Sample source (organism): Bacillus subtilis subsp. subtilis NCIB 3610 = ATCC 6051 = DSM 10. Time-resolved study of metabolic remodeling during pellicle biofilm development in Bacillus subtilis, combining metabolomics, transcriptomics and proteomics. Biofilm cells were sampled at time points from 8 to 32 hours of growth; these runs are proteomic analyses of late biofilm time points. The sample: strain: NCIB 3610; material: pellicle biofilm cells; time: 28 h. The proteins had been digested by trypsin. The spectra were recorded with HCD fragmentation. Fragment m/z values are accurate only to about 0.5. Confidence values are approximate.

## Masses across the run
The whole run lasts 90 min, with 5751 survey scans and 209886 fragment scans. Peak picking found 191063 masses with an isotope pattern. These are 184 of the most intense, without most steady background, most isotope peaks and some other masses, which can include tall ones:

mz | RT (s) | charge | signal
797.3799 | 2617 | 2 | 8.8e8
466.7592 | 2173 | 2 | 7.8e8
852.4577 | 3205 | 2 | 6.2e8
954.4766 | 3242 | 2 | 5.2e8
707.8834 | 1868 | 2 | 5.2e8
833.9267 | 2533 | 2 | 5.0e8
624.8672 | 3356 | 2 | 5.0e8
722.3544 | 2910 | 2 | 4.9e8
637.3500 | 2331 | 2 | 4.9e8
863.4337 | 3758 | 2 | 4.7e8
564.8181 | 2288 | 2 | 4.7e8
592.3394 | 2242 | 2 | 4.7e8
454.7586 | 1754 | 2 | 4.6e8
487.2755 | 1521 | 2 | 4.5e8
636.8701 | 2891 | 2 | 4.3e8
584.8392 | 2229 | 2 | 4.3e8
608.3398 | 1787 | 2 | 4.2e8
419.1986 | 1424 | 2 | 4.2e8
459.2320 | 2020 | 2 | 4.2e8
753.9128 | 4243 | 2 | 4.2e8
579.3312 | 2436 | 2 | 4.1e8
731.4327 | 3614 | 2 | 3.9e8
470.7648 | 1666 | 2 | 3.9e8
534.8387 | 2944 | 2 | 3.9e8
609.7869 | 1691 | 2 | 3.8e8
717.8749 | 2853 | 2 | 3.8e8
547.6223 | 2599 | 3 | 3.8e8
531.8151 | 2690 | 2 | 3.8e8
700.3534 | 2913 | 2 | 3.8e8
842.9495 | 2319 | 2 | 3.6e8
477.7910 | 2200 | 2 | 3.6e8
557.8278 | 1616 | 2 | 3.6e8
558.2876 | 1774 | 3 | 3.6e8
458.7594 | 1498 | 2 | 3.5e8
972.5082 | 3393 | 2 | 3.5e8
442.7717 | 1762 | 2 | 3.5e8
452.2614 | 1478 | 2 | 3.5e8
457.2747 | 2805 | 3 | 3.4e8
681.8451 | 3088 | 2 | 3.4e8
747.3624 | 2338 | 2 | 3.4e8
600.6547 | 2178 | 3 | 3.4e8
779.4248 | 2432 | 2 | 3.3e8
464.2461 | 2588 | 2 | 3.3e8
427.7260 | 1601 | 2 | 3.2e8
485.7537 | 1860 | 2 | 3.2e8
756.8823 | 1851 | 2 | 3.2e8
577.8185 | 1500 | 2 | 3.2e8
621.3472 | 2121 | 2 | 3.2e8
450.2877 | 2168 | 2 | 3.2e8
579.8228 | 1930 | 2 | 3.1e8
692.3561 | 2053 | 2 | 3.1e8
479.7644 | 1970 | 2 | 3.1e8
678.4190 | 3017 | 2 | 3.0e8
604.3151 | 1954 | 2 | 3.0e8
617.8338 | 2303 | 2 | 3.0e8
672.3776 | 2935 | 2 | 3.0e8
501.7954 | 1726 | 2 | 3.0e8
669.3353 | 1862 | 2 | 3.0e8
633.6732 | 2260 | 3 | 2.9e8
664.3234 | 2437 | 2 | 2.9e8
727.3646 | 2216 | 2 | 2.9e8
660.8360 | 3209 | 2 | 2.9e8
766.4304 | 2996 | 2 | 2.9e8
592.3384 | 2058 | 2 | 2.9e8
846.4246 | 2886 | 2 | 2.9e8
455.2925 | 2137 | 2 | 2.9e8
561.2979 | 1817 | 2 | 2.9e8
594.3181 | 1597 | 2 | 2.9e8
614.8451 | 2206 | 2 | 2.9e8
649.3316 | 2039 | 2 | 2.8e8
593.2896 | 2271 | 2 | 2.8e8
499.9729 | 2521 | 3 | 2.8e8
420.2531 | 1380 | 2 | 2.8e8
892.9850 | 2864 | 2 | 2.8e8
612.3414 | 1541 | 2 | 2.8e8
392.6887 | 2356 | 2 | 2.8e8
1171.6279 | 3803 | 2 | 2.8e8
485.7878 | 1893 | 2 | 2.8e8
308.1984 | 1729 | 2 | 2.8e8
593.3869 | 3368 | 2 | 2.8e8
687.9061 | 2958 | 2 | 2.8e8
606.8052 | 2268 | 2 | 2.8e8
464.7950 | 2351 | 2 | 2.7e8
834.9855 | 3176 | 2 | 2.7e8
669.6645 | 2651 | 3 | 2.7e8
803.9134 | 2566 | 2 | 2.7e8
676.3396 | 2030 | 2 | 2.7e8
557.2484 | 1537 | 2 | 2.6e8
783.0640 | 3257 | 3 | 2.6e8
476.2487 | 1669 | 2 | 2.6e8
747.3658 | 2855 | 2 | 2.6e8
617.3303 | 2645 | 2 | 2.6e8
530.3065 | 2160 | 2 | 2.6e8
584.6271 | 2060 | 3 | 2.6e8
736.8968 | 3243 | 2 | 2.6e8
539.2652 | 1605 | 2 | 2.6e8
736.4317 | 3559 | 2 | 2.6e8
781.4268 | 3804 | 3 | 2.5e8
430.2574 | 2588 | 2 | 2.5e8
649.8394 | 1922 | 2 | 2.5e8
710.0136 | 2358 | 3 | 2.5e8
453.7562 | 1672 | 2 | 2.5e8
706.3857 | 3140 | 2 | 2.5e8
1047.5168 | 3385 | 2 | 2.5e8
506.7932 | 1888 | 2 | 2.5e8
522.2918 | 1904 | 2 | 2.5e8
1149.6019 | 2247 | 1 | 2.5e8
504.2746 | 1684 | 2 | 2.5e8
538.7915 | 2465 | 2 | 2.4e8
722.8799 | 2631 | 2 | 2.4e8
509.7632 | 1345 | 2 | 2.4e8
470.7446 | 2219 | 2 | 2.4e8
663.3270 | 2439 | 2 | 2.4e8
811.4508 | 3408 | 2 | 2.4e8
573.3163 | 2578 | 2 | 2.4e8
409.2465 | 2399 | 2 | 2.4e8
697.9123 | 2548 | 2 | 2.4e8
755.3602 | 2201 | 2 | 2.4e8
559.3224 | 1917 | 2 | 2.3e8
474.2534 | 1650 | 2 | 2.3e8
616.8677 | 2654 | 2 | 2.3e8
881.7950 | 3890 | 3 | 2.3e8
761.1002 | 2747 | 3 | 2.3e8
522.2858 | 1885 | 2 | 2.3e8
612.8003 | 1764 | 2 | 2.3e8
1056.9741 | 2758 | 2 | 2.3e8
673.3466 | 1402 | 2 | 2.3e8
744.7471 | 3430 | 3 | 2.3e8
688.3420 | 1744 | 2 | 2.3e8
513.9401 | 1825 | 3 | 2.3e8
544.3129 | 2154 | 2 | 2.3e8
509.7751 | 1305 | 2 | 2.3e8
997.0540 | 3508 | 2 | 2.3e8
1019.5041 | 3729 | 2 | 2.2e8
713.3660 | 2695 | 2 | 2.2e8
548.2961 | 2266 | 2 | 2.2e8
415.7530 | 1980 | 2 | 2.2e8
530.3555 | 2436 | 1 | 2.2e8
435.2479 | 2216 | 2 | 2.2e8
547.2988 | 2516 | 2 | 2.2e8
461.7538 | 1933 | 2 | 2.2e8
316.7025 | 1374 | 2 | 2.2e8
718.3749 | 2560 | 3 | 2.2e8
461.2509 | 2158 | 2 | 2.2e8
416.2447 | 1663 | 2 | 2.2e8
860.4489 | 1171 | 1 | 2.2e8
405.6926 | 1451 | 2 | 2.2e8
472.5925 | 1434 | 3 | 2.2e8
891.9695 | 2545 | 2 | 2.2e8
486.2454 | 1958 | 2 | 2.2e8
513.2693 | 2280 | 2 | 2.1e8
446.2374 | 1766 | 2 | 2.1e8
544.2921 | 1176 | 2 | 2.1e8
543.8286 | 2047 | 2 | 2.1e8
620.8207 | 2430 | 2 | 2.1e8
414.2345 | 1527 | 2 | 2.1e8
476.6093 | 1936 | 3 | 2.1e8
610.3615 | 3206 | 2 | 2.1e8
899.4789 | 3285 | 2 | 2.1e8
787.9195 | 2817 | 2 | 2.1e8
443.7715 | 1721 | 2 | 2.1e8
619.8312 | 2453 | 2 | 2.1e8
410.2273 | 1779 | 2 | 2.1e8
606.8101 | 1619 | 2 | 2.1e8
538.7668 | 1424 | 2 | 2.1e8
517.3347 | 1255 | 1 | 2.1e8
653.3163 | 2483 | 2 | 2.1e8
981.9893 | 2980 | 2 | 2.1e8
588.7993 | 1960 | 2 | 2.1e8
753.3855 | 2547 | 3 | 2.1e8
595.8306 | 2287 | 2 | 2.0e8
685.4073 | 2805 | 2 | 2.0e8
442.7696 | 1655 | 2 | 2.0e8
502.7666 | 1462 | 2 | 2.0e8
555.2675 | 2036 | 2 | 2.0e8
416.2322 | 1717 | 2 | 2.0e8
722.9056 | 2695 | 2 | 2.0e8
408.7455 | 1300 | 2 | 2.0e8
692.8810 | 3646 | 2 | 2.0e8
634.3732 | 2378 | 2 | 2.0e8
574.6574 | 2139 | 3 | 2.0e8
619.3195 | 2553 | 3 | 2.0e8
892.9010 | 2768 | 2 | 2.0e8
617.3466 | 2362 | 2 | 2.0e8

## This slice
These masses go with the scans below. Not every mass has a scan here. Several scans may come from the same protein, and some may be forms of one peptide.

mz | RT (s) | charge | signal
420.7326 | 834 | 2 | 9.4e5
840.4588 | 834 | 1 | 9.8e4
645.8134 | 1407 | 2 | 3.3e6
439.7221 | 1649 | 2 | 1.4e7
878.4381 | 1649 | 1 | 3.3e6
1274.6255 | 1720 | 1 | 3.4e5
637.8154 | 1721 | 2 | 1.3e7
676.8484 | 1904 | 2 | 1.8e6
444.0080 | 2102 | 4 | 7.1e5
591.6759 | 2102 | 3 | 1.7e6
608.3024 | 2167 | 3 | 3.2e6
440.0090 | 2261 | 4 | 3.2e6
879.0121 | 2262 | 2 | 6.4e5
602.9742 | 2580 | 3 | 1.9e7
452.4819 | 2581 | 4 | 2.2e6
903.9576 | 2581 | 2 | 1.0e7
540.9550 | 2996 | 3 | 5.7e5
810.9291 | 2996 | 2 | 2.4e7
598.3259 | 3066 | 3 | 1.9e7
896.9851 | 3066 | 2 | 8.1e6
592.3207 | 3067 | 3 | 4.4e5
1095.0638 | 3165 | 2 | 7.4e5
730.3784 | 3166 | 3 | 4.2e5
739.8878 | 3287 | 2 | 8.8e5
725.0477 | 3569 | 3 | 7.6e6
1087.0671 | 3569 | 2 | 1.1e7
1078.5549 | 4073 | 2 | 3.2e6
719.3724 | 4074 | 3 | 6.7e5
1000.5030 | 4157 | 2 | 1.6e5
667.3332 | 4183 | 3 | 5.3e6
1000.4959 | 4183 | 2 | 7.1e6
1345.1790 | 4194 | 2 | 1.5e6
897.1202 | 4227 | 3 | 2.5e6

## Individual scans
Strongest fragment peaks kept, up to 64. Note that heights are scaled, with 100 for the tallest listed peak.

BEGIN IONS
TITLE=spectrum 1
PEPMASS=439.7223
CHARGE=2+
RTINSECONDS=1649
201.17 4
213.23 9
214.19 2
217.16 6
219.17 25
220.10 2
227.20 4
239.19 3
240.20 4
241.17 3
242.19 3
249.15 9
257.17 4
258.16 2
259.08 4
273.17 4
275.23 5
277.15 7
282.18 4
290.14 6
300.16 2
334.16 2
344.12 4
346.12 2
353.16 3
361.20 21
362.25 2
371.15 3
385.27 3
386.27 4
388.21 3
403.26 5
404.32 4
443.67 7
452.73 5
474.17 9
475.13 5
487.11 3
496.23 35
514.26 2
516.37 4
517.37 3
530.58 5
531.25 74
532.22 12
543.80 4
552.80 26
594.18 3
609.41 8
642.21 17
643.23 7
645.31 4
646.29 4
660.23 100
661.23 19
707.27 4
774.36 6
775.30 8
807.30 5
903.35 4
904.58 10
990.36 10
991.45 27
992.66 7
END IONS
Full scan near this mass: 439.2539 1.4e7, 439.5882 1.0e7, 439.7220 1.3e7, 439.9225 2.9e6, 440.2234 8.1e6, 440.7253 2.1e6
Peak assignments: 290.14 y2 +DR | 361.20 y3 +A | 474.17 y4 +L | 531.25 y5 +G | 660.23 y6 +E | 807.30 y7 +F | 219.17 b2 +AF | 273.17 y2-17 | 344.12 y3-17 | 514.26 y5-17 | 642.21 y6-18 | 201.17 b2-18 | 362.25 y3 M+1 | 532.22 y5 M+1 | 661.23 y6 M+1
Plausible peptides:
1. AFEGLADR | 98%
Protein: Signal recognition particle protein (ffh, P37105)

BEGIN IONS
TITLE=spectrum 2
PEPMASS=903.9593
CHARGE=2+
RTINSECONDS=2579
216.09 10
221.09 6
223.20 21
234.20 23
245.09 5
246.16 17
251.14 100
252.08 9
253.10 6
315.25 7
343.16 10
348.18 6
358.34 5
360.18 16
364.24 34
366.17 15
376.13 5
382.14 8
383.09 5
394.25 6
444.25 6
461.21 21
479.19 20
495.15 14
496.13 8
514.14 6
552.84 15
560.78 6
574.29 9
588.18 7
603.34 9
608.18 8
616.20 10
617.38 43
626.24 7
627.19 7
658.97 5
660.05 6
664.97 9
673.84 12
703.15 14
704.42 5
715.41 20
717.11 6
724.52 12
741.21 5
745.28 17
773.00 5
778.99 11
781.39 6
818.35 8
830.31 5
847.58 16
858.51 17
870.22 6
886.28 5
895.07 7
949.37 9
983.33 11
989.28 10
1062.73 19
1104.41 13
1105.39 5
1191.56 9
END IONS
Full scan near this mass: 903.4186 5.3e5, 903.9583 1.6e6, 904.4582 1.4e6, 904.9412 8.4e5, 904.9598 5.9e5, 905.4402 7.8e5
Peak assignments: 246.16 y2 +VK | 360.18 y3 +N | 574.29 y5 +LT | 818.35 y7 +DE | 949.37 y8 +M | 1191.56 y10 +EL | 664.97 y11^2+ +H | 778.99 y13^2+ +ID | 847.58 y14^2+ +H | 251.14 b2 +LH | 364.24 b3 +I | 479.19 b4 +D | 616.20 b5 +H | 745.28 b6 +E | 858.51 b7 +L | 495.15 b8^2+ +M | 1104.41 b9 +D | 552.84 b9^2+ | 617.38 b10^2+ +E | 673.84 b11^2+ +L | 724.52 b12^2+ +T | 343.16 y3-17 | 444.25 y4-17 | 223.20 a2 | 588.18 a5 | 461.21 y4 or b4-18 | 895.07 precursor-18^2+ | 1105.39 b9 M+1
Plausible peptides:
1. LHIDHELMDELTNVK | 99%
Protein: Signal recognition particle protein (ffh, P37105)

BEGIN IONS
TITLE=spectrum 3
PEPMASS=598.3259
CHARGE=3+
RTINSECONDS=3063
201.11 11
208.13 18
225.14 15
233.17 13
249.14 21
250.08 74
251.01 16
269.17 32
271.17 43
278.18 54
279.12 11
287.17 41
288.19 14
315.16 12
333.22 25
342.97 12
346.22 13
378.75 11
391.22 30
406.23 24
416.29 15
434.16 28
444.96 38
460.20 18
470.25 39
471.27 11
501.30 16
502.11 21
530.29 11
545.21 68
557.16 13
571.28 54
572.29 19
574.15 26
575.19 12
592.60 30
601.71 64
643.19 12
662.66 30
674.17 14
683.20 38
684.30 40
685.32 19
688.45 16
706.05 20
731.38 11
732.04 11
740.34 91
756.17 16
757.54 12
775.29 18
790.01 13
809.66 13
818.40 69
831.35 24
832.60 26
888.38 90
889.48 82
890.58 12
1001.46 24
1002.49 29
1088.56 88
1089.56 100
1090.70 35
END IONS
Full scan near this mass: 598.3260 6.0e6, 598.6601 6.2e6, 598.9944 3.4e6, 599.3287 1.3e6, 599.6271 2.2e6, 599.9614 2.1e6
Peak assignments: 333.22 y3 +SVK | 470.25 y4 +H | 571.28 y5 +T | 684.30 y6 +L | 831.35 y7 +F | 416.29 y7^2+ | 888.38 y8 +G | 444.96 y8^2+ | 1001.46 y9 +L | 501.30 y9^2+ | 1088.56 y10 +S | 545.21 y10^2+ | 601.71 y11^2+ +I | 683.20 y12^2+ +Y | 740.34 y13^2+ +N | 818.40 y15^2+ +GV | 315.16 b4 | 662.66 b13^2+ | 592.60 precursor-18^3+ | 471.27 y4 M+1 | 572.29 y5 M+1 | 685.32 y6 M+1
Plausible peptides:
1. GTGVNYISLGFLTHSVK | 99%
Protein: Probable nicotinate-nucleotide pyrophosphorylase [carboxylating] (nadC, P39666)

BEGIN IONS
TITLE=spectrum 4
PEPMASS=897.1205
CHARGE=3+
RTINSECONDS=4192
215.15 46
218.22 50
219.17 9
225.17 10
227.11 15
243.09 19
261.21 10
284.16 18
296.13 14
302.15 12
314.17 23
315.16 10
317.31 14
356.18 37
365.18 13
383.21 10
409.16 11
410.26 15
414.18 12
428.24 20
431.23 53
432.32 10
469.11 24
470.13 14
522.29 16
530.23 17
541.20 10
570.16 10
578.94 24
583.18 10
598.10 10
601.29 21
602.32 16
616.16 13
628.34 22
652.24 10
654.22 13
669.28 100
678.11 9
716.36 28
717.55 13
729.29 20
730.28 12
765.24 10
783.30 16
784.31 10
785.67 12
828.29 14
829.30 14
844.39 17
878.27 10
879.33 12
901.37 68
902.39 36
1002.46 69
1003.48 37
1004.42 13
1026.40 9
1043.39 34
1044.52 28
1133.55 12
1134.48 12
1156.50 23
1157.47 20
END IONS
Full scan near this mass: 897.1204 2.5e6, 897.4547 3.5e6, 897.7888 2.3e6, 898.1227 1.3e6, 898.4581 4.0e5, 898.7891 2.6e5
Peak assignments: 218.22 y2 +AK | 431.23 y4 +NV | 530.23 y5 +V | 601.29 y6 +A | 716.36 y7 +D | 844.39 y8 +Q | 901.37 y9 +G | 1002.46 y10 +T | 1133.55 y11 +M | 243.09 b2 +EI | 314.17 b3 +A | 428.24 b4 +N | 654.22 b6 +PE | 783.30 b7 +E | 1043.39 b9 +IF | 1156.50 b10 +L | 678.11 b12^2+ +VV | 414.18 y4-17 | 296.13 b3-18 | 765.24 b7-18 | 879.33 b8-17 | 1026.40 b9-17 | 215.15 a2 | 432.32 y4 M+1 | 717.55 y7 M+1 | 784.31 b7 M+1 | 902.39 y9 M+1 | 1003.48 y10 M+1 | 1044.52 b9 M+1 | 1157.47 b10 M+1
Plausible peptides:
1. EIANPEEIFLVVDSMTGQDAVNVAK | 99%
Protein: Signal recognition particle protein (ffh, P37105)

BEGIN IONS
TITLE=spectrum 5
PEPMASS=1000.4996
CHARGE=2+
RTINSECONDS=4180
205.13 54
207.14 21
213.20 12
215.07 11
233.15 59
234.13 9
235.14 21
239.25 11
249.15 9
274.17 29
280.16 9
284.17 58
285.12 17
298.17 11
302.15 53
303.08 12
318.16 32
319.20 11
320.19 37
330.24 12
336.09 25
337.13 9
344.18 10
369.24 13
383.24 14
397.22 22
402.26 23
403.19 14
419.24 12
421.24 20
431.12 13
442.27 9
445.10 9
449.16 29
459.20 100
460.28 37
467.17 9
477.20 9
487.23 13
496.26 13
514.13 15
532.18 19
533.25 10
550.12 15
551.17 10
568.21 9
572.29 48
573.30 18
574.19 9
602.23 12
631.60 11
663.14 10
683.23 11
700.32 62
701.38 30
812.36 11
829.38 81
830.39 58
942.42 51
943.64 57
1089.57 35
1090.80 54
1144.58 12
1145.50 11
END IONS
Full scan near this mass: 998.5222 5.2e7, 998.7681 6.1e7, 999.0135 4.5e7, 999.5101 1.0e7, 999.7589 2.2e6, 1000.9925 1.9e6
Peak assignments: 274.17 y2 +VR | 402.26 y3 +Q | 459.20 y4 +G | 572.29 y5 +L | 700.32 y6 +Q | 829.38 y7 +E | 942.42 y8 +L | 1089.57 y9 +F | 233.15 b2 +TM | 320.19 b3 +S | 467.17 b4 +F | 568.21 b5 +T | 812.36 y7-17 | 215.07 b2-18 | 302.15 b3-18 | 449.16 b4-18 | 550.12 b5-18 | 205.13 a2 | 460.28 y4 M+1 | 573.30 y5 M+1 | 701.38 y6 M+1
Plausible peptides:
1. TMSFTLDDFLEQLGQVR | 99%
Protein: Signal recognition particle protein (ffh, P37105)

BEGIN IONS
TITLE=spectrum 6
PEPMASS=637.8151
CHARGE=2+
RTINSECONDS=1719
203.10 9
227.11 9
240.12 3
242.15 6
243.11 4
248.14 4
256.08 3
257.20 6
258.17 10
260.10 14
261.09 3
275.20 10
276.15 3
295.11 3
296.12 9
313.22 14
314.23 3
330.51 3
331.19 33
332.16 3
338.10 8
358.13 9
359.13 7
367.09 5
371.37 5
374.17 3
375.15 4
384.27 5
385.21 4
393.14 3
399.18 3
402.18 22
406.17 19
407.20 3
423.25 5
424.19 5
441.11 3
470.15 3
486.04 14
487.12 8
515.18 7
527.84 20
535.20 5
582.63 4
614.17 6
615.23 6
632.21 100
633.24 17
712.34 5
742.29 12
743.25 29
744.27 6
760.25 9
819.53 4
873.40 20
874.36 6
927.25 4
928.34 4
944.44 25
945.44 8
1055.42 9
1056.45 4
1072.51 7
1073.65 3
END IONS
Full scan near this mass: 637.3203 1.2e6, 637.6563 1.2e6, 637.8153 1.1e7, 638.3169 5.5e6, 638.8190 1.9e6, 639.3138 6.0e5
Peak assignments: 275.20 y2 +QK | 406.17 y3 +M | 535.20 y4 +E | 632.21 y5 +P | 760.25 y6 +Q | 873.40 y7 +L | 944.44 y8 +A | 1072.51 y9 +Q | 203.10 b2 +AM | 331.19 b3 +Q | 402.18 b4 +A | 515.18 b5 +L | 257.20 y2-18 | 258.17 y2-17 | 614.17 y5-18 | 742.29 y6-18 | 743.25 y6-17 | 1055.42 y9-17 | 527.84 y9-18^2+ | 313.22 b3-18 | 384.27 b4-18 | 374.17 a4 | 712.34 a7 | 407.20 y3 M+1 | 633.24 y5 M+1 | 744.27 y6-17 M+1 | 874.36 y7 M+1 | 945.44 y8 M+1 | 1056.45 y9-17 M+1 | 1073.65 y9 M+1
Plausible peptides:
1. AMQALQPEMQK | 99%
Protein: Membrane protein insertase MisCA (misCA, Q01625)

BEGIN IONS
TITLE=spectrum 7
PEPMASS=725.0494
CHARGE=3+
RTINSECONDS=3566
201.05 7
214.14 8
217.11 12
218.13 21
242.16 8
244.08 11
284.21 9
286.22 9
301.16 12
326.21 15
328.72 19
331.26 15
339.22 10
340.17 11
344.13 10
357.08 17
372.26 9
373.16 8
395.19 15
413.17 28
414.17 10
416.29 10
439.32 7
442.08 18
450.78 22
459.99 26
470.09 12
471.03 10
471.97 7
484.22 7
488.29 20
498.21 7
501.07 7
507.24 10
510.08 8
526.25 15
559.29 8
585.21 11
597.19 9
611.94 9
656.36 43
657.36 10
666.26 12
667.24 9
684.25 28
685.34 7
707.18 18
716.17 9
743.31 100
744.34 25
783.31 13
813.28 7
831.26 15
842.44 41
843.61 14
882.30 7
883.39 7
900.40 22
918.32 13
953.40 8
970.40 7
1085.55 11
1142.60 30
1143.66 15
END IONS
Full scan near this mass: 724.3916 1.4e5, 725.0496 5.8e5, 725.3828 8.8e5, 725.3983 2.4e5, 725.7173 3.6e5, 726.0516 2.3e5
Peak assignments: 218.13 y2 +AK | 331.26 y3 +I | 559.29 y5 +VE | 656.36 y6 +P | 328.72 y6^2+ | 743.31 y7 +S | 372.26 y7^2+ | 842.44 y8 +V | 970.40 y9 +Q | 1085.55 y10 +D | 1142.60 y11 +G | 242.16 b2 +QL | 357.08 b3 +D | 488.29 b4 +M | 585.21 b5 +P | 684.25 b6 +V | 831.26 b7 +F | 918.32 b8 +S | 716.17 b13^2+ | 201.05 y2-17 | 953.40 y9-17 | 340.17 b3-17 | 470.09 b4-18 | 813.28 b7-18 | 214.14 a2 | 666.26 b12^2+ or b6-18 | 657.36 y6 M+1 | 685.34 b6 M+1 | 744.34 y7 M+1 | 1143.66 y11 M+1
Plausible peptides:
1. QLDMPVFSLGDQVSPVEIAK | 99%
Protein: Signal recognition particle protein (ffh, P37105)

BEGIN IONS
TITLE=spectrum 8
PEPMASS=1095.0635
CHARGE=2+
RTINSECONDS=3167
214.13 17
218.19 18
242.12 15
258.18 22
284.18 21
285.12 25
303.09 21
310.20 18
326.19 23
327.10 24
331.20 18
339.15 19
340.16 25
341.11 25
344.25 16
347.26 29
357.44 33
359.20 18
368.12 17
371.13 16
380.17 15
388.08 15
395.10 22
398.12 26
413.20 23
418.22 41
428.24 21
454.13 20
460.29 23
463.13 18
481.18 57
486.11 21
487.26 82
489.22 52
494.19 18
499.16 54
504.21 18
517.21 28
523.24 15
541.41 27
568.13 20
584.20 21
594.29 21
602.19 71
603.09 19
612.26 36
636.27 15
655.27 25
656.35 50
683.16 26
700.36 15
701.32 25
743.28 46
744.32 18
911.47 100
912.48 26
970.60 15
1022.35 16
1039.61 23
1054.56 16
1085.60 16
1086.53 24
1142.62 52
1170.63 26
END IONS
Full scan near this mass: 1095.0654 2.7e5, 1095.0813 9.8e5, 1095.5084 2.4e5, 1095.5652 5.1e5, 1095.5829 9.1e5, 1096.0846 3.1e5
Relative to scan 7, this peptide measures about 15.99 Da heavier. Recurring here: that scan's b3, y2, y3, y6, y7, y9, y10 and y11. Shifted by that mass: scan 7's b4 to 504.21, b6 to 700.36.
Peak assignments: 218.19 y2 +AK | 331.20 y3 +I | 460.29 y4 +E | 656.35 y6 +PV | 743.28 y7 +S | 970.60 y9 +QV | 1085.60 y10 +D | 1142.62 y11 +G | 242.12 b2 +QL | 357.44 b3 +D | 504.21 b4 +M(ox) | 700.36 b6 +PV | 541.41 y5-18 | 339.15 b3-18 | 340.16 b3-17 | 486.11 b4-18 | 487.26 b4-17 | 584.20 b5-17 | 683.16 b6-17 | 214.13 a2 | 744.32 y7 M+1
Plausible peptides:
1. QLDM(ox)PVFSLGDQVSPVEIAK | 99%
Protein: Signal recognition particle protein (ffh, P37105)

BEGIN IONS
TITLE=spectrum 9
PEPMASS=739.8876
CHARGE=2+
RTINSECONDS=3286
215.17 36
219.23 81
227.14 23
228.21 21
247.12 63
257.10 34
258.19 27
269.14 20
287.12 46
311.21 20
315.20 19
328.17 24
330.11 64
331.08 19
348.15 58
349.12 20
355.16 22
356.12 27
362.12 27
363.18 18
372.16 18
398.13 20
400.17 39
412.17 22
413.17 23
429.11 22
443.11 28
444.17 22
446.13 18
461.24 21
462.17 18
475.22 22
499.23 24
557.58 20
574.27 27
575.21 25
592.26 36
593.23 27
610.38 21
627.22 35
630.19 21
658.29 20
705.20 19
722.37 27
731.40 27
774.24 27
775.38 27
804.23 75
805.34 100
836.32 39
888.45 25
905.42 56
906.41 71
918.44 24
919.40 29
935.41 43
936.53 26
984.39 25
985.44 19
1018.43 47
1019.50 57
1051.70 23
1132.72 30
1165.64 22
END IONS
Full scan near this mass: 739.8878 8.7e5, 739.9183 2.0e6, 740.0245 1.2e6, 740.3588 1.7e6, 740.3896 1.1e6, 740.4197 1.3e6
Peak assignments: 257.10 y2 +TH | 315.20 b4 | 429.11 b5 +N | 592.26 b6 +Y | 705.20 b7 +I | 905.42 b9 +SL | 499.23 y4-18 | 412.17 b5-17 | 775.38 b8-17 | 888.45 b9-17 | 287.12 a4 | 574.27 y5 or b6-18 | 774.24 y7 or b8-18
Plausible peptides:
1. GTGVNYISLGFLTH | 50%
2. something else | 50%
Protein: Probable nicotinate-nucleotide pyrophosphorylase [carboxylating] (nadC, P39666), if the peptide is right

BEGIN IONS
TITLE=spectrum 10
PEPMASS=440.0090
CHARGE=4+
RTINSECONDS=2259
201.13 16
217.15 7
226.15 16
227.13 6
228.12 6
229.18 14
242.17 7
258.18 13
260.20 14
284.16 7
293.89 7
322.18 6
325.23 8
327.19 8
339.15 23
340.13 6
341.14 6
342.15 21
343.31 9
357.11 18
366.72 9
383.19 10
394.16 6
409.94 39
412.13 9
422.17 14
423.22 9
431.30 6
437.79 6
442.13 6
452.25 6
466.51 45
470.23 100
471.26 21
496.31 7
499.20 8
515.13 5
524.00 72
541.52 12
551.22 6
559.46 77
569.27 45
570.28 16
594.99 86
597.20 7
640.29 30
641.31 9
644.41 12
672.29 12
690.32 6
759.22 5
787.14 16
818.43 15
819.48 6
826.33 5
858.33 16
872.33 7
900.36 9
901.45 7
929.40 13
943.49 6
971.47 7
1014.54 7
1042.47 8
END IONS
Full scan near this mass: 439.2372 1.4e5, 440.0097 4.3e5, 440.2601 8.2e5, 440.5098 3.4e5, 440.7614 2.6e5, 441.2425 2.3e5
Peak assignments: 260.20 y2 +IK | 499.20 y5 +PAA | 818.43 y7 +YR | 409.94 y7^2+ | 466.51 y8^2+ +I | 524.00 y9^2+ +D | 559.46 y10^2+ +A | 594.99 y11^2+ +A | 644.41 y12^2+ +V | 226.15 b2 +KP | 357.11 b3 +M | 569.27 b5 +LV | 640.29 b6 +A | 826.33 b8 +AD | 242.17 y2-18 | 339.15 b3-18 | 452.25 b4-18 | 470.23 b4 or b9^2+ | 570.28 b5 M+1 | 641.31 b6 M+1 | 819.48 y7 M+1
Plausible peptides:
1. KPMLVAADIYRPAAIK | 99%
Protein: Signal recognition particle protein (ffh, P37105)

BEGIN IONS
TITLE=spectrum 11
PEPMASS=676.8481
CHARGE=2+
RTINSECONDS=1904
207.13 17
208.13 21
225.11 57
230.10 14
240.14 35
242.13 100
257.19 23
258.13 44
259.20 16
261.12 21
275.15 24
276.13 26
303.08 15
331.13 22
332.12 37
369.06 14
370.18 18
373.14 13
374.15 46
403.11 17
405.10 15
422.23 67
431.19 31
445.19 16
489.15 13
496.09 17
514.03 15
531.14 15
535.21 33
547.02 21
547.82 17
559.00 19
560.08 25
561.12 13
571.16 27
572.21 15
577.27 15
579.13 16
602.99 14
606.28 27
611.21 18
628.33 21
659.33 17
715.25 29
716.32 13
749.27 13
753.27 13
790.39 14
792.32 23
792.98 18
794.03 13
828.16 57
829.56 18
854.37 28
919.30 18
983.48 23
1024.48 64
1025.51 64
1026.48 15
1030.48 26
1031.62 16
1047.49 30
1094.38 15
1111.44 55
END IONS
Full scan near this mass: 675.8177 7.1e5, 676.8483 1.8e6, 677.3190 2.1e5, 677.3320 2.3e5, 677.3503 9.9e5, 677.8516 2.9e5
Peak assignments: 275.15 y2 +QK | 422.23 y3 +F | 535.21 y4 +L | 606.28 y5 +A | 753.27 y6 +M(ox) | 854.37 y7 +T | 983.48 y8 +E | 1111.44 y9 +Q | 242.13 b2 +LQ | 370.18 b3 +Q | 257.19 y2-18 | 258.13 y2-17 | 225.11 b2-17
Plausible peptides:
1. LQQETM(ox)ALFQK | 99%
Protein: Membrane protein insertase MisCA (misCA, Q01625)

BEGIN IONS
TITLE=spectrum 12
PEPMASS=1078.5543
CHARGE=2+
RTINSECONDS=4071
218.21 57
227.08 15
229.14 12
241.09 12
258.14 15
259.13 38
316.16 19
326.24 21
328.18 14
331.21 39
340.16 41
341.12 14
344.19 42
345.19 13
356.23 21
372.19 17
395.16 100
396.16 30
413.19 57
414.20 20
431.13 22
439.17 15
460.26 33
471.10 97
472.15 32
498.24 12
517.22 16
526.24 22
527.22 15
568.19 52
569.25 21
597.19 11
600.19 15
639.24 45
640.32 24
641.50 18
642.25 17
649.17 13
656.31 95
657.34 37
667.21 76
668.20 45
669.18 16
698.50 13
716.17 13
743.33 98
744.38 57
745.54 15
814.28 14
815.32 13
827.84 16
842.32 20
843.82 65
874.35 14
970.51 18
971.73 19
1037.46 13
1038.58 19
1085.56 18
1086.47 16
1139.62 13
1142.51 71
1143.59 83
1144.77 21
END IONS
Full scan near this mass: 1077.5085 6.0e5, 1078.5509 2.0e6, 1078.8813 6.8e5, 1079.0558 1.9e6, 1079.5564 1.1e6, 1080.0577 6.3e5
Against scan 7, this peptide measures about 17.03 Da lighter. The peaks in common include that scan's y2, y3, y6, y7, y8, y9, y10 and y11. Moved by the same mass: scan 7's b3 to 340.16, b4 to 471.10, b5 to 568.19, b6 to 667.21, b7 to 814.28.
Peak assignments: 218.21 y2 +AK | 331.21 y3 +I | 460.26 y4 +E | 656.31 y6 +PV | 743.33 y7 +S | 842.32 y8 +V | 970.51 y9 +Q | 1085.56 y10 +D | 1142.51 y11 +G | 340.16 b3 +(pyro)-QLD | 471.10 b4 +M | 568.19 b5 +P | 667.21 b6 +V | 814.28 b7 +F | 649.17 b6-18 | 472.15 b4 M+1 | 569.25 b5 M+1 | 657.34 y6 M+1 | 744.38 y7 M+1
Plausible peptides:
1. (pyro)-QLDMPVFSLGDQVSPVEIAK | 99%
Protein: Signal recognition particle protein (ffh, P37105)

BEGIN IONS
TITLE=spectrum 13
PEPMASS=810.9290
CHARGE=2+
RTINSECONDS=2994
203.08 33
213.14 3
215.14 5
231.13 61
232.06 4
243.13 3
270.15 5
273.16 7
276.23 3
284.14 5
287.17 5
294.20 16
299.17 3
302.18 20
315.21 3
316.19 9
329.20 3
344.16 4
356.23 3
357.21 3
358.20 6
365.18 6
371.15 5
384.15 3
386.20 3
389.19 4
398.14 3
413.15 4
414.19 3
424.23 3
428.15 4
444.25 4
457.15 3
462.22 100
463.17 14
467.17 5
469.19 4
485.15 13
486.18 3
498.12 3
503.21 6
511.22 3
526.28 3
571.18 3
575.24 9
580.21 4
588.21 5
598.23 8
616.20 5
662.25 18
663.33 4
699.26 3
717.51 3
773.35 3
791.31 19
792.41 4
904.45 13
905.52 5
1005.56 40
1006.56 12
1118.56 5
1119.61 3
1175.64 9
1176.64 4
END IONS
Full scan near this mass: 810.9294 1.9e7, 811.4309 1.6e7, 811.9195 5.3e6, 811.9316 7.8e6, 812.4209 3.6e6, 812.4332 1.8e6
Peak assignments: 294.20 y2 +FK | 365.18 y3 +A | 462.22 y4 +P | 575.24 y5 +L | 662.25 y6 +S | 791.31 y7 +E | 904.45 y8 +L | 1005.56 y9 +T | 1118.56 y10 +I | 1175.64 y11 +G | 231.13 b2 +TE | 302.18 b3 +A | 389.19 b4 +S | 503.21 b6 +GG | 616.20 b7 +I | 276.23 y2-18 | 773.35 y7-18 | 213.14 b2-18 | 284.14 b3-18 | 371.15 b4-18 | 428.15 b5-18 | 485.15 b6-18 | 598.23 b7-18 | 699.26 b8-18 | 203.08 a2 | 463.17 y4 M+1 | 663.33 y6 M+1 | 792.41 y7 M+1 | 905.52 y8 M+1 | 1006.56 y9 M+1 | 1119.61 y10 M+1 | 1176.64 y11 M+1
Plausible peptides:
1. TEASGGITLESLPAFK | 99%
Protein: Probable nicotinate-nucleotide pyrophosphorylase [carboxylating] (nadC, P39666)

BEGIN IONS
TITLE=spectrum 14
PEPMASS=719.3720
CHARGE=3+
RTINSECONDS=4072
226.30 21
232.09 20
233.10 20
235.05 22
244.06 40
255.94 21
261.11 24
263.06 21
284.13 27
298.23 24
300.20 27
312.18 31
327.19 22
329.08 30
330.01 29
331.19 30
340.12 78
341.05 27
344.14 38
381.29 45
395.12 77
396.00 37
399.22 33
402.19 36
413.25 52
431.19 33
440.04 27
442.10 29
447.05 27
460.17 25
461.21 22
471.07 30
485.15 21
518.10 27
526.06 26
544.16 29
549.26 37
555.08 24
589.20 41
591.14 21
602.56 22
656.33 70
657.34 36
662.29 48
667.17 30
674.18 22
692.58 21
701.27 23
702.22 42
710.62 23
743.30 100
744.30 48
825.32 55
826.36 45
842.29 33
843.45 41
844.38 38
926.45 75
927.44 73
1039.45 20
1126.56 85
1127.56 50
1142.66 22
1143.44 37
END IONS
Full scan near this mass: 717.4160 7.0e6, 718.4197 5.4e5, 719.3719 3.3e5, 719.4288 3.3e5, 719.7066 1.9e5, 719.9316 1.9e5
The same neutral mass as scan 12, at another charge and at about the same time. Shared peaks include that scan's b4, b6, y3, y4, y6, y7, y8 and y11.
Peak assignments: 331.19 y3 +IAK | 460.17 y4 +E | 656.33 y6 +PV | 743.30 y7 +S | 842.29 y8 +V | 1142.66 y11 +GDQ | 843.45 y16^2+ | 340.12 b3 +(pyro)-QLD | 471.07 b4 +M | 667.17 b6 +PV | 312.18 a3 | 657.34 y6 M+1 | 744.30 y7 M+1
Plausible peptides:
1. (pyro)-QLDMPVFSLGDQVSPVEIAK | 90%
Protein: Signal recognition particle protein (ffh, P37105)

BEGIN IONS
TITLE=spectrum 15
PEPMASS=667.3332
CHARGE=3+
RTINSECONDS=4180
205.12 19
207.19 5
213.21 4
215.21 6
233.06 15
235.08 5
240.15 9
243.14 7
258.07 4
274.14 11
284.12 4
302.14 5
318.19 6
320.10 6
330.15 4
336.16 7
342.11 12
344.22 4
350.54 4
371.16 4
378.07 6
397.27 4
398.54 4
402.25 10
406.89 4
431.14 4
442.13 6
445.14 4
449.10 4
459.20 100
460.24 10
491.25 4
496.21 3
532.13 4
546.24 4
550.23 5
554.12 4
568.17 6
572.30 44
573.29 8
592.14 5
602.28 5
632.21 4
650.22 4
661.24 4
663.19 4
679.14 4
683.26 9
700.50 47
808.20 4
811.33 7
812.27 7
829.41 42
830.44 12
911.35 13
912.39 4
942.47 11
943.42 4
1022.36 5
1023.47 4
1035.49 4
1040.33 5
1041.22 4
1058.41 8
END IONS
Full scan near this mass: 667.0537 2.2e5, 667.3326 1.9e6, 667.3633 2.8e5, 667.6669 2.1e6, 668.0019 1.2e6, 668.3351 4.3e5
The same neutral mass as scan 5, at another charge and at about the same time. Shared peaks include scan 5's b5, y2, y3, y4, y5, y6, y7 and y8.
Peak assignments: 274.14 y2 +VR | 402.25 y3 +Q | 459.20 y4 +G | 572.30 y5 +L | 700.50 y6 +Q | 829.41 y7 +E | 942.47 y8 +L | 233.06 b2 +TM | 320.10 b3 +S | 568.17 b5 +FT | 911.35 b8 +LDD | 1058.41 b9 +F | 683.26 y6-17 | 449.10 b4-18 | 550.23 b5-18 | 205.12 a2 | 460.24 y4 M+1 | 573.29 y5 M+1 | 830.44 y7 M+1 | 912.39 b8 M+1 | 943.42 y8 M+1
Plausible peptides:
1. TMSFTLDDFLEQLGQVR | 99%
Protein: Signal recognition particle protein (ffh, P37105)

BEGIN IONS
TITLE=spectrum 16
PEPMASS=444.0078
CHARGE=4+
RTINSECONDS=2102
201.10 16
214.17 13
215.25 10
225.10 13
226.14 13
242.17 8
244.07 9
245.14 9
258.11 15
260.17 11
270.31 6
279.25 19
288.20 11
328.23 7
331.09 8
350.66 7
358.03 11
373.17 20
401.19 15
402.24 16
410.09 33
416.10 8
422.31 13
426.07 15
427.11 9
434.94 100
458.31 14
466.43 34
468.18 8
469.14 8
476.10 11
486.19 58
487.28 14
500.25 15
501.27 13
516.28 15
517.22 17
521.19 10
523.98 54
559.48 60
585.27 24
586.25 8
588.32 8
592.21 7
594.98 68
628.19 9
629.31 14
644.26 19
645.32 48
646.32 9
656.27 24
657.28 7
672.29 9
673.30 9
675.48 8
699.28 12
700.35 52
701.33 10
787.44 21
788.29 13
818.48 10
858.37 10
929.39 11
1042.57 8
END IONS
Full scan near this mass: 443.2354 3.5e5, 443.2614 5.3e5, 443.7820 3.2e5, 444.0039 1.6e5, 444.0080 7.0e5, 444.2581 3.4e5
Relative to scan 10, the neutral mass is about 16.00 Da heavier. The peaks in common include that scan's b2, y2, y7, y8^2+, y9^2+, y10^2+, y11^2+ and y12^2+. Moved by the same mass: scan 10's b3 to 373.17, b5 to 585.27, b6 to 656.27.
Peak assignments: 260.17 y2 +IK | 331.09 y3 +A | 402.24 y4 +A | 328.23 y6^2+ +RP | 818.48 y7 +Y | 466.43 y8^2+ +I | 523.98 y9^2+ +D | 559.48 y10^2+ +A | 594.98 y11^2+ +A | 644.26 y12^2+ +V | 226.14 b2 +KP | 373.17 b3 +M(ox) | 486.19 b4 +L | 585.27 b5 +V | 656.27 b6 +A | 468.18 b4-18 | 487.28 b4 M+1 | 586.25 b5 M+1 | 657.28 b6 M+1
Plausible peptides:
1. KPM(ox)LVAADIYRPAAIK | 99%
Protein: Signal recognition particle protein (ffh, P37105)

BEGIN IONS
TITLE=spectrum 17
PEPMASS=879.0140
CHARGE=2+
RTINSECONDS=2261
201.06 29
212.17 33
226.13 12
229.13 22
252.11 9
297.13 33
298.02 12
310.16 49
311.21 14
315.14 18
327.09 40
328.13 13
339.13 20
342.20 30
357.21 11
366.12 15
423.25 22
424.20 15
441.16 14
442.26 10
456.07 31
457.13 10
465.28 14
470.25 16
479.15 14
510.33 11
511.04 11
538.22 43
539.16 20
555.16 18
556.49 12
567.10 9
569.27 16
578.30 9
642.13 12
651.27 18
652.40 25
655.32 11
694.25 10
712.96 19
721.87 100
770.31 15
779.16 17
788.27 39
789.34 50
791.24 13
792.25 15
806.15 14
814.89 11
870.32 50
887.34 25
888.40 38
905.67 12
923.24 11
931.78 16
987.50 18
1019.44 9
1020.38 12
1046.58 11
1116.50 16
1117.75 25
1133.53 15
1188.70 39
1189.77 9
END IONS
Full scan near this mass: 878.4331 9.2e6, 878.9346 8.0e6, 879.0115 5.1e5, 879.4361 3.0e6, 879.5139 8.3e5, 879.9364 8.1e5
The same neutral mass as scan 10, in a different charge state and at about the same time. Recurring here: that scan's b2, b3 and b5.
Peak assignments: 655.32 y6 | 1046.58 y9 +DIY | 1117.75 y10 +A | 1188.70 y11 +A | 226.13 b2 +KP | 357.21 b3 +M | 470.25 b4 +L | 569.27 b5 +V | 339.13 b3-18 | 806.15 b15^2+ or y15-18^2+ | 870.32 precursor-18^2+ | 1189.77 y11 M+1
Plausible peptides:
1. KPMLVAADIYRPAAIK | 90%
Protein: Signal recognition particle protein (ffh, P37105)

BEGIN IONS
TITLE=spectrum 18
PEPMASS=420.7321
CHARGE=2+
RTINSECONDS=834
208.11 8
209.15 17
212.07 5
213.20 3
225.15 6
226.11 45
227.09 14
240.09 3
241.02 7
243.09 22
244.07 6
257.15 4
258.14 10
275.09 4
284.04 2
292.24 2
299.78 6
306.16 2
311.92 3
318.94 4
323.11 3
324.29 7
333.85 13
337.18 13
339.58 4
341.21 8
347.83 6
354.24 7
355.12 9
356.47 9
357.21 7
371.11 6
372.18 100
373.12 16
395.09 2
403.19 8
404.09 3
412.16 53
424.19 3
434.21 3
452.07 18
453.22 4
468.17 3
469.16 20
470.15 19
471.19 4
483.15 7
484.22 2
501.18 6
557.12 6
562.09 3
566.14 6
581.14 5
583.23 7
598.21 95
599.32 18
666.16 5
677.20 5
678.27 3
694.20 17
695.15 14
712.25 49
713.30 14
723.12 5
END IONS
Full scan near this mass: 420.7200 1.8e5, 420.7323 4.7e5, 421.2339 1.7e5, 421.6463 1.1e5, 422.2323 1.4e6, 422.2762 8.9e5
Peak assignments: 275.09 y2 +QK | 372.18 y3 +P | 501.18 y4 +E | 598.21 y5 +P | 712.25 y6 +N | 243.09 b2 +KN | 469.16 b4 +PE | 566.14 b5 +P | 694.20 b6 +Q | 258.14 y2-17 | 355.12 y3-17 | 483.15 y4-18 | 225.15 b2-18 | 323.11 b3-17 | 452.07 b4-17 | 677.20 b6-17 | 226.11 b2-17 or b4-18^2+ | 373.12 y3 M+1 | 453.22 b4-17 M+1 | 599.32 y5 M+1 | 678.27 b6-17 M+1 | 713.30 y6 M+1
Plausible peptides:
1. KNPEPQK | 95%
Protein: Membrane protein insertase MisCA (misCA, Q01625)

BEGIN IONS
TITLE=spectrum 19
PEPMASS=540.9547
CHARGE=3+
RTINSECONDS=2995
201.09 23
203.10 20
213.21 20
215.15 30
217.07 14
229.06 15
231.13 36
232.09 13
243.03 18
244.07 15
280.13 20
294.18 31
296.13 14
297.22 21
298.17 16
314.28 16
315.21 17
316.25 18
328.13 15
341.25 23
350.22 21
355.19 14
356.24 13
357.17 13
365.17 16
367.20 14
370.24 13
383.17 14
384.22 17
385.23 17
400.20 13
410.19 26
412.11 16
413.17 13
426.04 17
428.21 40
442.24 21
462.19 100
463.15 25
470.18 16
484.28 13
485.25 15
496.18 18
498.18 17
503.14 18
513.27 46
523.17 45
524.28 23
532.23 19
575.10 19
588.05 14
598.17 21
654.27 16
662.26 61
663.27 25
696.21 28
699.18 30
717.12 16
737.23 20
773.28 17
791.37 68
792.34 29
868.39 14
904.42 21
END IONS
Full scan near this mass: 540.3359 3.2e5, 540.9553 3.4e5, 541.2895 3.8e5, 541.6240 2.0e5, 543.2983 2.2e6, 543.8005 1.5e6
The same neutral mass as scan 13, at another charge and at about the same time. Recurring here: scan 13's b2, b6, y2, y3, y4, y6, y7 and y8.
Peak assignments: 294.18 y2 +FK | 365.17 y3 +A | 462.19 y4 +P | 662.26 y6 +SL | 791.37 y7 +E | 904.42 y8 +L | 231.13 b2 +TE | 503.14 b6 | 428.21 b5-18 | 598.17 b7-18 | 463.15 y4 M+1 | 663.27 y6 M+1 | 792.34 y7 M+1
Plausible peptides:
1. TEASGGITLESLPAFK | 99%
Protein: Probable nicotinate-nucleotide pyrophosphorylase [carboxylating] (nadC, P39666)

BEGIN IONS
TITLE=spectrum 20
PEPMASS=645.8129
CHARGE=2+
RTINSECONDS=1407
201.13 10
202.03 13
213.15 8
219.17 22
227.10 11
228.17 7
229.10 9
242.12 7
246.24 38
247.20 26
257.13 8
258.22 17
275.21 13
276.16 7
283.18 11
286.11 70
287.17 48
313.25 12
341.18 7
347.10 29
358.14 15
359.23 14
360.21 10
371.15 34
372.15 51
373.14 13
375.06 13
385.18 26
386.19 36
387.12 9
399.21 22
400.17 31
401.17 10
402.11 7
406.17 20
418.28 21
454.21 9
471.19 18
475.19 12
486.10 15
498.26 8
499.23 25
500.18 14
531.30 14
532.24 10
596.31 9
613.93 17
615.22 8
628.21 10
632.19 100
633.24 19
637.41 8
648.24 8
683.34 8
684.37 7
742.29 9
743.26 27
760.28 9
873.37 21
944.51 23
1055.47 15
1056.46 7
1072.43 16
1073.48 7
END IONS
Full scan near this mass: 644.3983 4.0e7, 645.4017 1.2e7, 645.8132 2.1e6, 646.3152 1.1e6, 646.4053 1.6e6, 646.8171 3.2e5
Compared with scan 6, this peptide measures about 16.00 Da heavier. Recurring here: that scan's y2, y3, y5, y6, y7, y8 and y9. Moved by the same mass: scan 6's b2 to 219.17, b3 to 347.10, b4 to 418.28, b5 to 531.30.
Peak assignments: 275.21 y2 +QK | 406.17 y3 +M | 632.19 y5 +PE | 760.28 y6 +Q | 873.37 y7 +L | 944.51 y8 +A | 1072.43 y9 +Q | 219.17 b2 +AM(ox) | 347.10 b3 +Q | 418.28 b4 +A | 531.30 b5 +L | 257.13 y2-18 | 615.22 y5-17 | 742.29 y6-18 | 743.26 y6-17 | 1055.47 y9-17 | 201.13 b2-18 | 400.17 b4-18 | 633.24 y5 M+1 | 1056.46 y9-17 M+1 | 1073.48 y9 M+1
Plausible peptides:
1. AM(ox)QALQPEMQK | 99%
Protein: Membrane protein insertase MisCA (misCA, Q01625)

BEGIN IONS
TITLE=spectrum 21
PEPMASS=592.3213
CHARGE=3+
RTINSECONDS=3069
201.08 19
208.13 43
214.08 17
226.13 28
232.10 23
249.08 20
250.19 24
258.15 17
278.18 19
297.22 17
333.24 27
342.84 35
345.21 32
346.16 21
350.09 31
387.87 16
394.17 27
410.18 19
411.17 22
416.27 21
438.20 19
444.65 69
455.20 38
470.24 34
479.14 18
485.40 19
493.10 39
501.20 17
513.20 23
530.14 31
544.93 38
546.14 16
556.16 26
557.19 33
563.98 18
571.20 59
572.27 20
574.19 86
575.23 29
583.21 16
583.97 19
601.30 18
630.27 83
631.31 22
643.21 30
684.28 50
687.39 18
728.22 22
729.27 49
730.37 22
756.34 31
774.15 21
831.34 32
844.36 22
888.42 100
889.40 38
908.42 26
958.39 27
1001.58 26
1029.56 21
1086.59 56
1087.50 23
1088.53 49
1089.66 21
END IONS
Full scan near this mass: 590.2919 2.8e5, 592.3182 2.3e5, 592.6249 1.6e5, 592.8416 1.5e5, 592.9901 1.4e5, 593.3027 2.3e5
Compared with scan 3, the neutral mass is about 18.01 Da lighter. Recurring here: that scan's y7, y7^2+, y8, y9, y9^2+, y10, y10^2+ and y11^2+.
Peak assignments: 333.24 y3 +SVK | 470.24 y4 +H | 571.20 y5 +T | 684.28 y6 +L | 342.84 y6^2+ | 831.34 y7 +F | 416.27 y7^2+ | 888.42 y8 +G | 1001.58 y9 +L | 501.20 y9^2+ | 1088.53 y10 +S | 544.93 y10^2+ | 601.30 y11^2+ +I | 411.17 b5 | 574.19 b6 +Y | 687.39 b7 +I | 387.87 b8^2+ +S | 556.16 b6-18 | 557.19 b6-17 | 444.65 y8^2+ or b9^2+ | 756.34 b15-18^2+ or b8-18 | 572.27 y5 M+1 | 575.23 b6 M+1 | 889.40 y8 M+1 | 1089.66 y10 M+1
Plausible peptides:
1. GT(-h2o)GVNYISLGFLTHSVK | 85%
2. something else | 15%
Protein: Probable nicotinate-nucleotide pyrophosphorylase [carboxylating] (nadC, P39666)

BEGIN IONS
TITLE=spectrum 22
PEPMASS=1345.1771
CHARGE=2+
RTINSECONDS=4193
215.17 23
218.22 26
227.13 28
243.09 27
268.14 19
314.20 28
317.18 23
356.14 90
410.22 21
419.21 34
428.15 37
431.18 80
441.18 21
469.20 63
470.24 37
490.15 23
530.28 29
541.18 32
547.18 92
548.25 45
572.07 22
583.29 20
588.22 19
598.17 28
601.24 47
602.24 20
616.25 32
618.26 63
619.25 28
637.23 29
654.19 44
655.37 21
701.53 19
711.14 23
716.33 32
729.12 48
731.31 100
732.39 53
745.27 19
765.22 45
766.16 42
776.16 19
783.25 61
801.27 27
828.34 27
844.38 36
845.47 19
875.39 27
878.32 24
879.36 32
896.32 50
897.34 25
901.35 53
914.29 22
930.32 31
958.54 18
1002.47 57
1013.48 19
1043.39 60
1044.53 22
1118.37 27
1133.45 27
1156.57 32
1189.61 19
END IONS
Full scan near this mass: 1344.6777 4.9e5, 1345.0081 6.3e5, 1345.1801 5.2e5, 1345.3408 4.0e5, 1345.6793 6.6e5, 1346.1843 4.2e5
The same neutral mass as scan 4, at another charge and at about the same time. Recurring here: scan 4's y4, y5, y6, y7, y8, y9, y10 and y11.
Peak assignments: 317.18 y3 +VAK | 431.18 y4 +N | 530.28 y5 +V | 601.24 y6 +A | 716.33 y7 +D | 844.38 y8 +Q | 901.35 y9 +G | 1002.47 y10 +T | 1133.45 y11 +M | 243.09 b2 +EI | 314.20 b3 +A | 428.15 b4 +N | 654.19 b6 +PE | 783.25 b7 +E | 896.32 b8 +I | 1043.39 b9 +F | 1156.57 b10 +L | 583.29 y6-18 | 410.22 b4-18 | 637.23 b6-17 | 765.22 b7-18 | 878.32 b8-18 | 879.36 b8-17 | 215.17 a2 | 602.24 y6 M+1 | 655.37 b6 M+1 | 845.47 y8 M+1 | 897.34 b8 M+1 | 1044.53 b9 M+1
Plausible peptides:
1. EIANPEEIFLVVDSMTGQDAVNVAK | 99%
Protein: Signal recognition particle protein (ffh, P37105)

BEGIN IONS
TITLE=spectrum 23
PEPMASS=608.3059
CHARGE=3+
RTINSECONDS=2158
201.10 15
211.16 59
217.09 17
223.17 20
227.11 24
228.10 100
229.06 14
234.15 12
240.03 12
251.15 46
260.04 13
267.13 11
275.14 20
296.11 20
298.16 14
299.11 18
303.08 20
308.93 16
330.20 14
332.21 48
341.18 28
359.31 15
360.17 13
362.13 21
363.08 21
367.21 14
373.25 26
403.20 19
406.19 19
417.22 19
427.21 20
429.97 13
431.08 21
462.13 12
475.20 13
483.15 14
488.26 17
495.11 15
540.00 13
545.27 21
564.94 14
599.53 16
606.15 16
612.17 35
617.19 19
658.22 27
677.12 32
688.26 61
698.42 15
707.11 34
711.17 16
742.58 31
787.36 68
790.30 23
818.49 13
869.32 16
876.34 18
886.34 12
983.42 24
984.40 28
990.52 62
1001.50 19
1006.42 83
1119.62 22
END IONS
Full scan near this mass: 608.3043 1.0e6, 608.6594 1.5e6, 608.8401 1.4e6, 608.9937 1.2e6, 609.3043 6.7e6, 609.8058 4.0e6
Against scan 2, this peptide measures about 15.99 Da heavier. Shared peaks include scan 2's b2 and y7. Shifted by that mass, divided by the ion's charge: scan 2's y13^2+ to 787.36.
Peak assignments: 818.49 y7 | 483.15 y8^2+ +M(ox) | 540.00 y9^2+ +L | 787.36 y13^2+ | 251.15 b2 +LH | 308.93 b5^2+ +IDH | 373.25 b6^2+ +E | 429.97 b7^2+ +L | 228.10 y2-18 | 223.17 a2
Plausible peptides:
1. LHIDHELM(ox)DELTNVK | 90%
Protein: Signal recognition particle protein (ffh, P37105)

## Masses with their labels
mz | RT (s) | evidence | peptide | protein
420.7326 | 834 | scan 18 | KNPEPQK | misCA
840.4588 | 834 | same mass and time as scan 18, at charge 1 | KNPEPQK | misCA
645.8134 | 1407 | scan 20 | AM(ox)QALQPEMQK | misCA
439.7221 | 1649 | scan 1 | AFEGLADR | ffh
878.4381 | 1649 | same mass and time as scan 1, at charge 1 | AFEGLADR | ffh
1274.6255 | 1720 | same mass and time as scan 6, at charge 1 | AMQALQPEMQK | misCA
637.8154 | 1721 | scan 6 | AMQALQPEMQK | misCA
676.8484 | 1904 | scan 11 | LQQETM(ox)ALFQK | misCA
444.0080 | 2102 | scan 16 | KPM(ox)LVAADIYRPAAIK | ffh
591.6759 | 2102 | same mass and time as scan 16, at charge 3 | KPM(ox)LVAADIYRPAAIK | ffh
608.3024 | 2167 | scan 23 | LHIDHELM(ox)DELTNVK | ffh
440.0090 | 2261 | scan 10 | KPMLVAADIYRPAAIK | ffh
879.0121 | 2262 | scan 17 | KPMLVAADIYRPAAIK | ffh
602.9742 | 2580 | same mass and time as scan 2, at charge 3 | LHIDHELMDELTNVK | ffh
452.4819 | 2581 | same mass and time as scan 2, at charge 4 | LHIDHELMDELTNVK | ffh
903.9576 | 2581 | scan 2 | LHIDHELMDELTNVK | ffh
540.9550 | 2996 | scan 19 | TEASGGITLESLPAFK | nadC
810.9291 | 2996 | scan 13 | TEASGGITLESLPAFK | nadC
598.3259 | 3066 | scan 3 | GTGVNYISLGFLTHSVK | nadC
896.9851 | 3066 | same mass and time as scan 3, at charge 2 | GTGVNYISLGFLTHSVK | nadC
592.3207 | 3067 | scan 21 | GT(-h2o)GVNYISLGFLTHSVK | nadC
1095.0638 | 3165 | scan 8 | QLDM(ox)PVFSLGDQVSPVEIAK | ffh
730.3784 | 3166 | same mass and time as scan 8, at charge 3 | QLDM(ox)PVFSLGDQVSPVEIAK | ffh
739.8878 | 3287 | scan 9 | GTGVNYISLGFLTH (only a guess) | nadC, if the peptide is right
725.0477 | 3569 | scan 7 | QLDMPVFSLGDQVSPVEIAK | ffh
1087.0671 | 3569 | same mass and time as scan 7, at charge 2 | QLDMPVFSLGDQVSPVEIAK | ffh
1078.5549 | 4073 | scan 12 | (pyro)-QLDMPVFSLGDQVSPVEIAK | ffh
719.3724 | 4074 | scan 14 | (pyro)-QLDMPVFSLGDQVSPVEIAK | ffh
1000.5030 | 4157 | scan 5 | TMSFTLDDFLEQLGQVR | ffh
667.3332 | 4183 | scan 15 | TMSFTLDDFLEQLGQVR | ffh
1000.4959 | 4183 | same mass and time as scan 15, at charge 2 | TMSFTLDDFLEQLGQVR | ffh
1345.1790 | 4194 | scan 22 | EIANPEEIFLVVDSMTGQDAVNVAK | ffh
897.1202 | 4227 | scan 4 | EIANPEEIFLVVDSMTGQDAVNVAK | ffh

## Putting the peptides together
- Scans 1, 2, 4, 5, 7, 8, 10, 12, 14, 15, 16, 17, 22 and 23: 6 peptides of Signal recognition particle protein (ffh, P37105). These scans cover residues 2-9, 132-147, 155-174, 196-235 and 326-342 of its 446 residues.
- Scans 3, 13, 19 and 21: 2 peptides of Probable nicotinate-nucleotide pyrophosphorylase [carboxylating] (nadC, P39666). These scans cover residues 234-266 of its 289 residues. Scan 9 may belong here too.
- Scans 6, 11, 18 and 20: 3 peptides of Membrane protein insertase MisCA (misCA, Q01625). These scans cover residues 89-99, 115-125 and 249-255 of its 261 residues.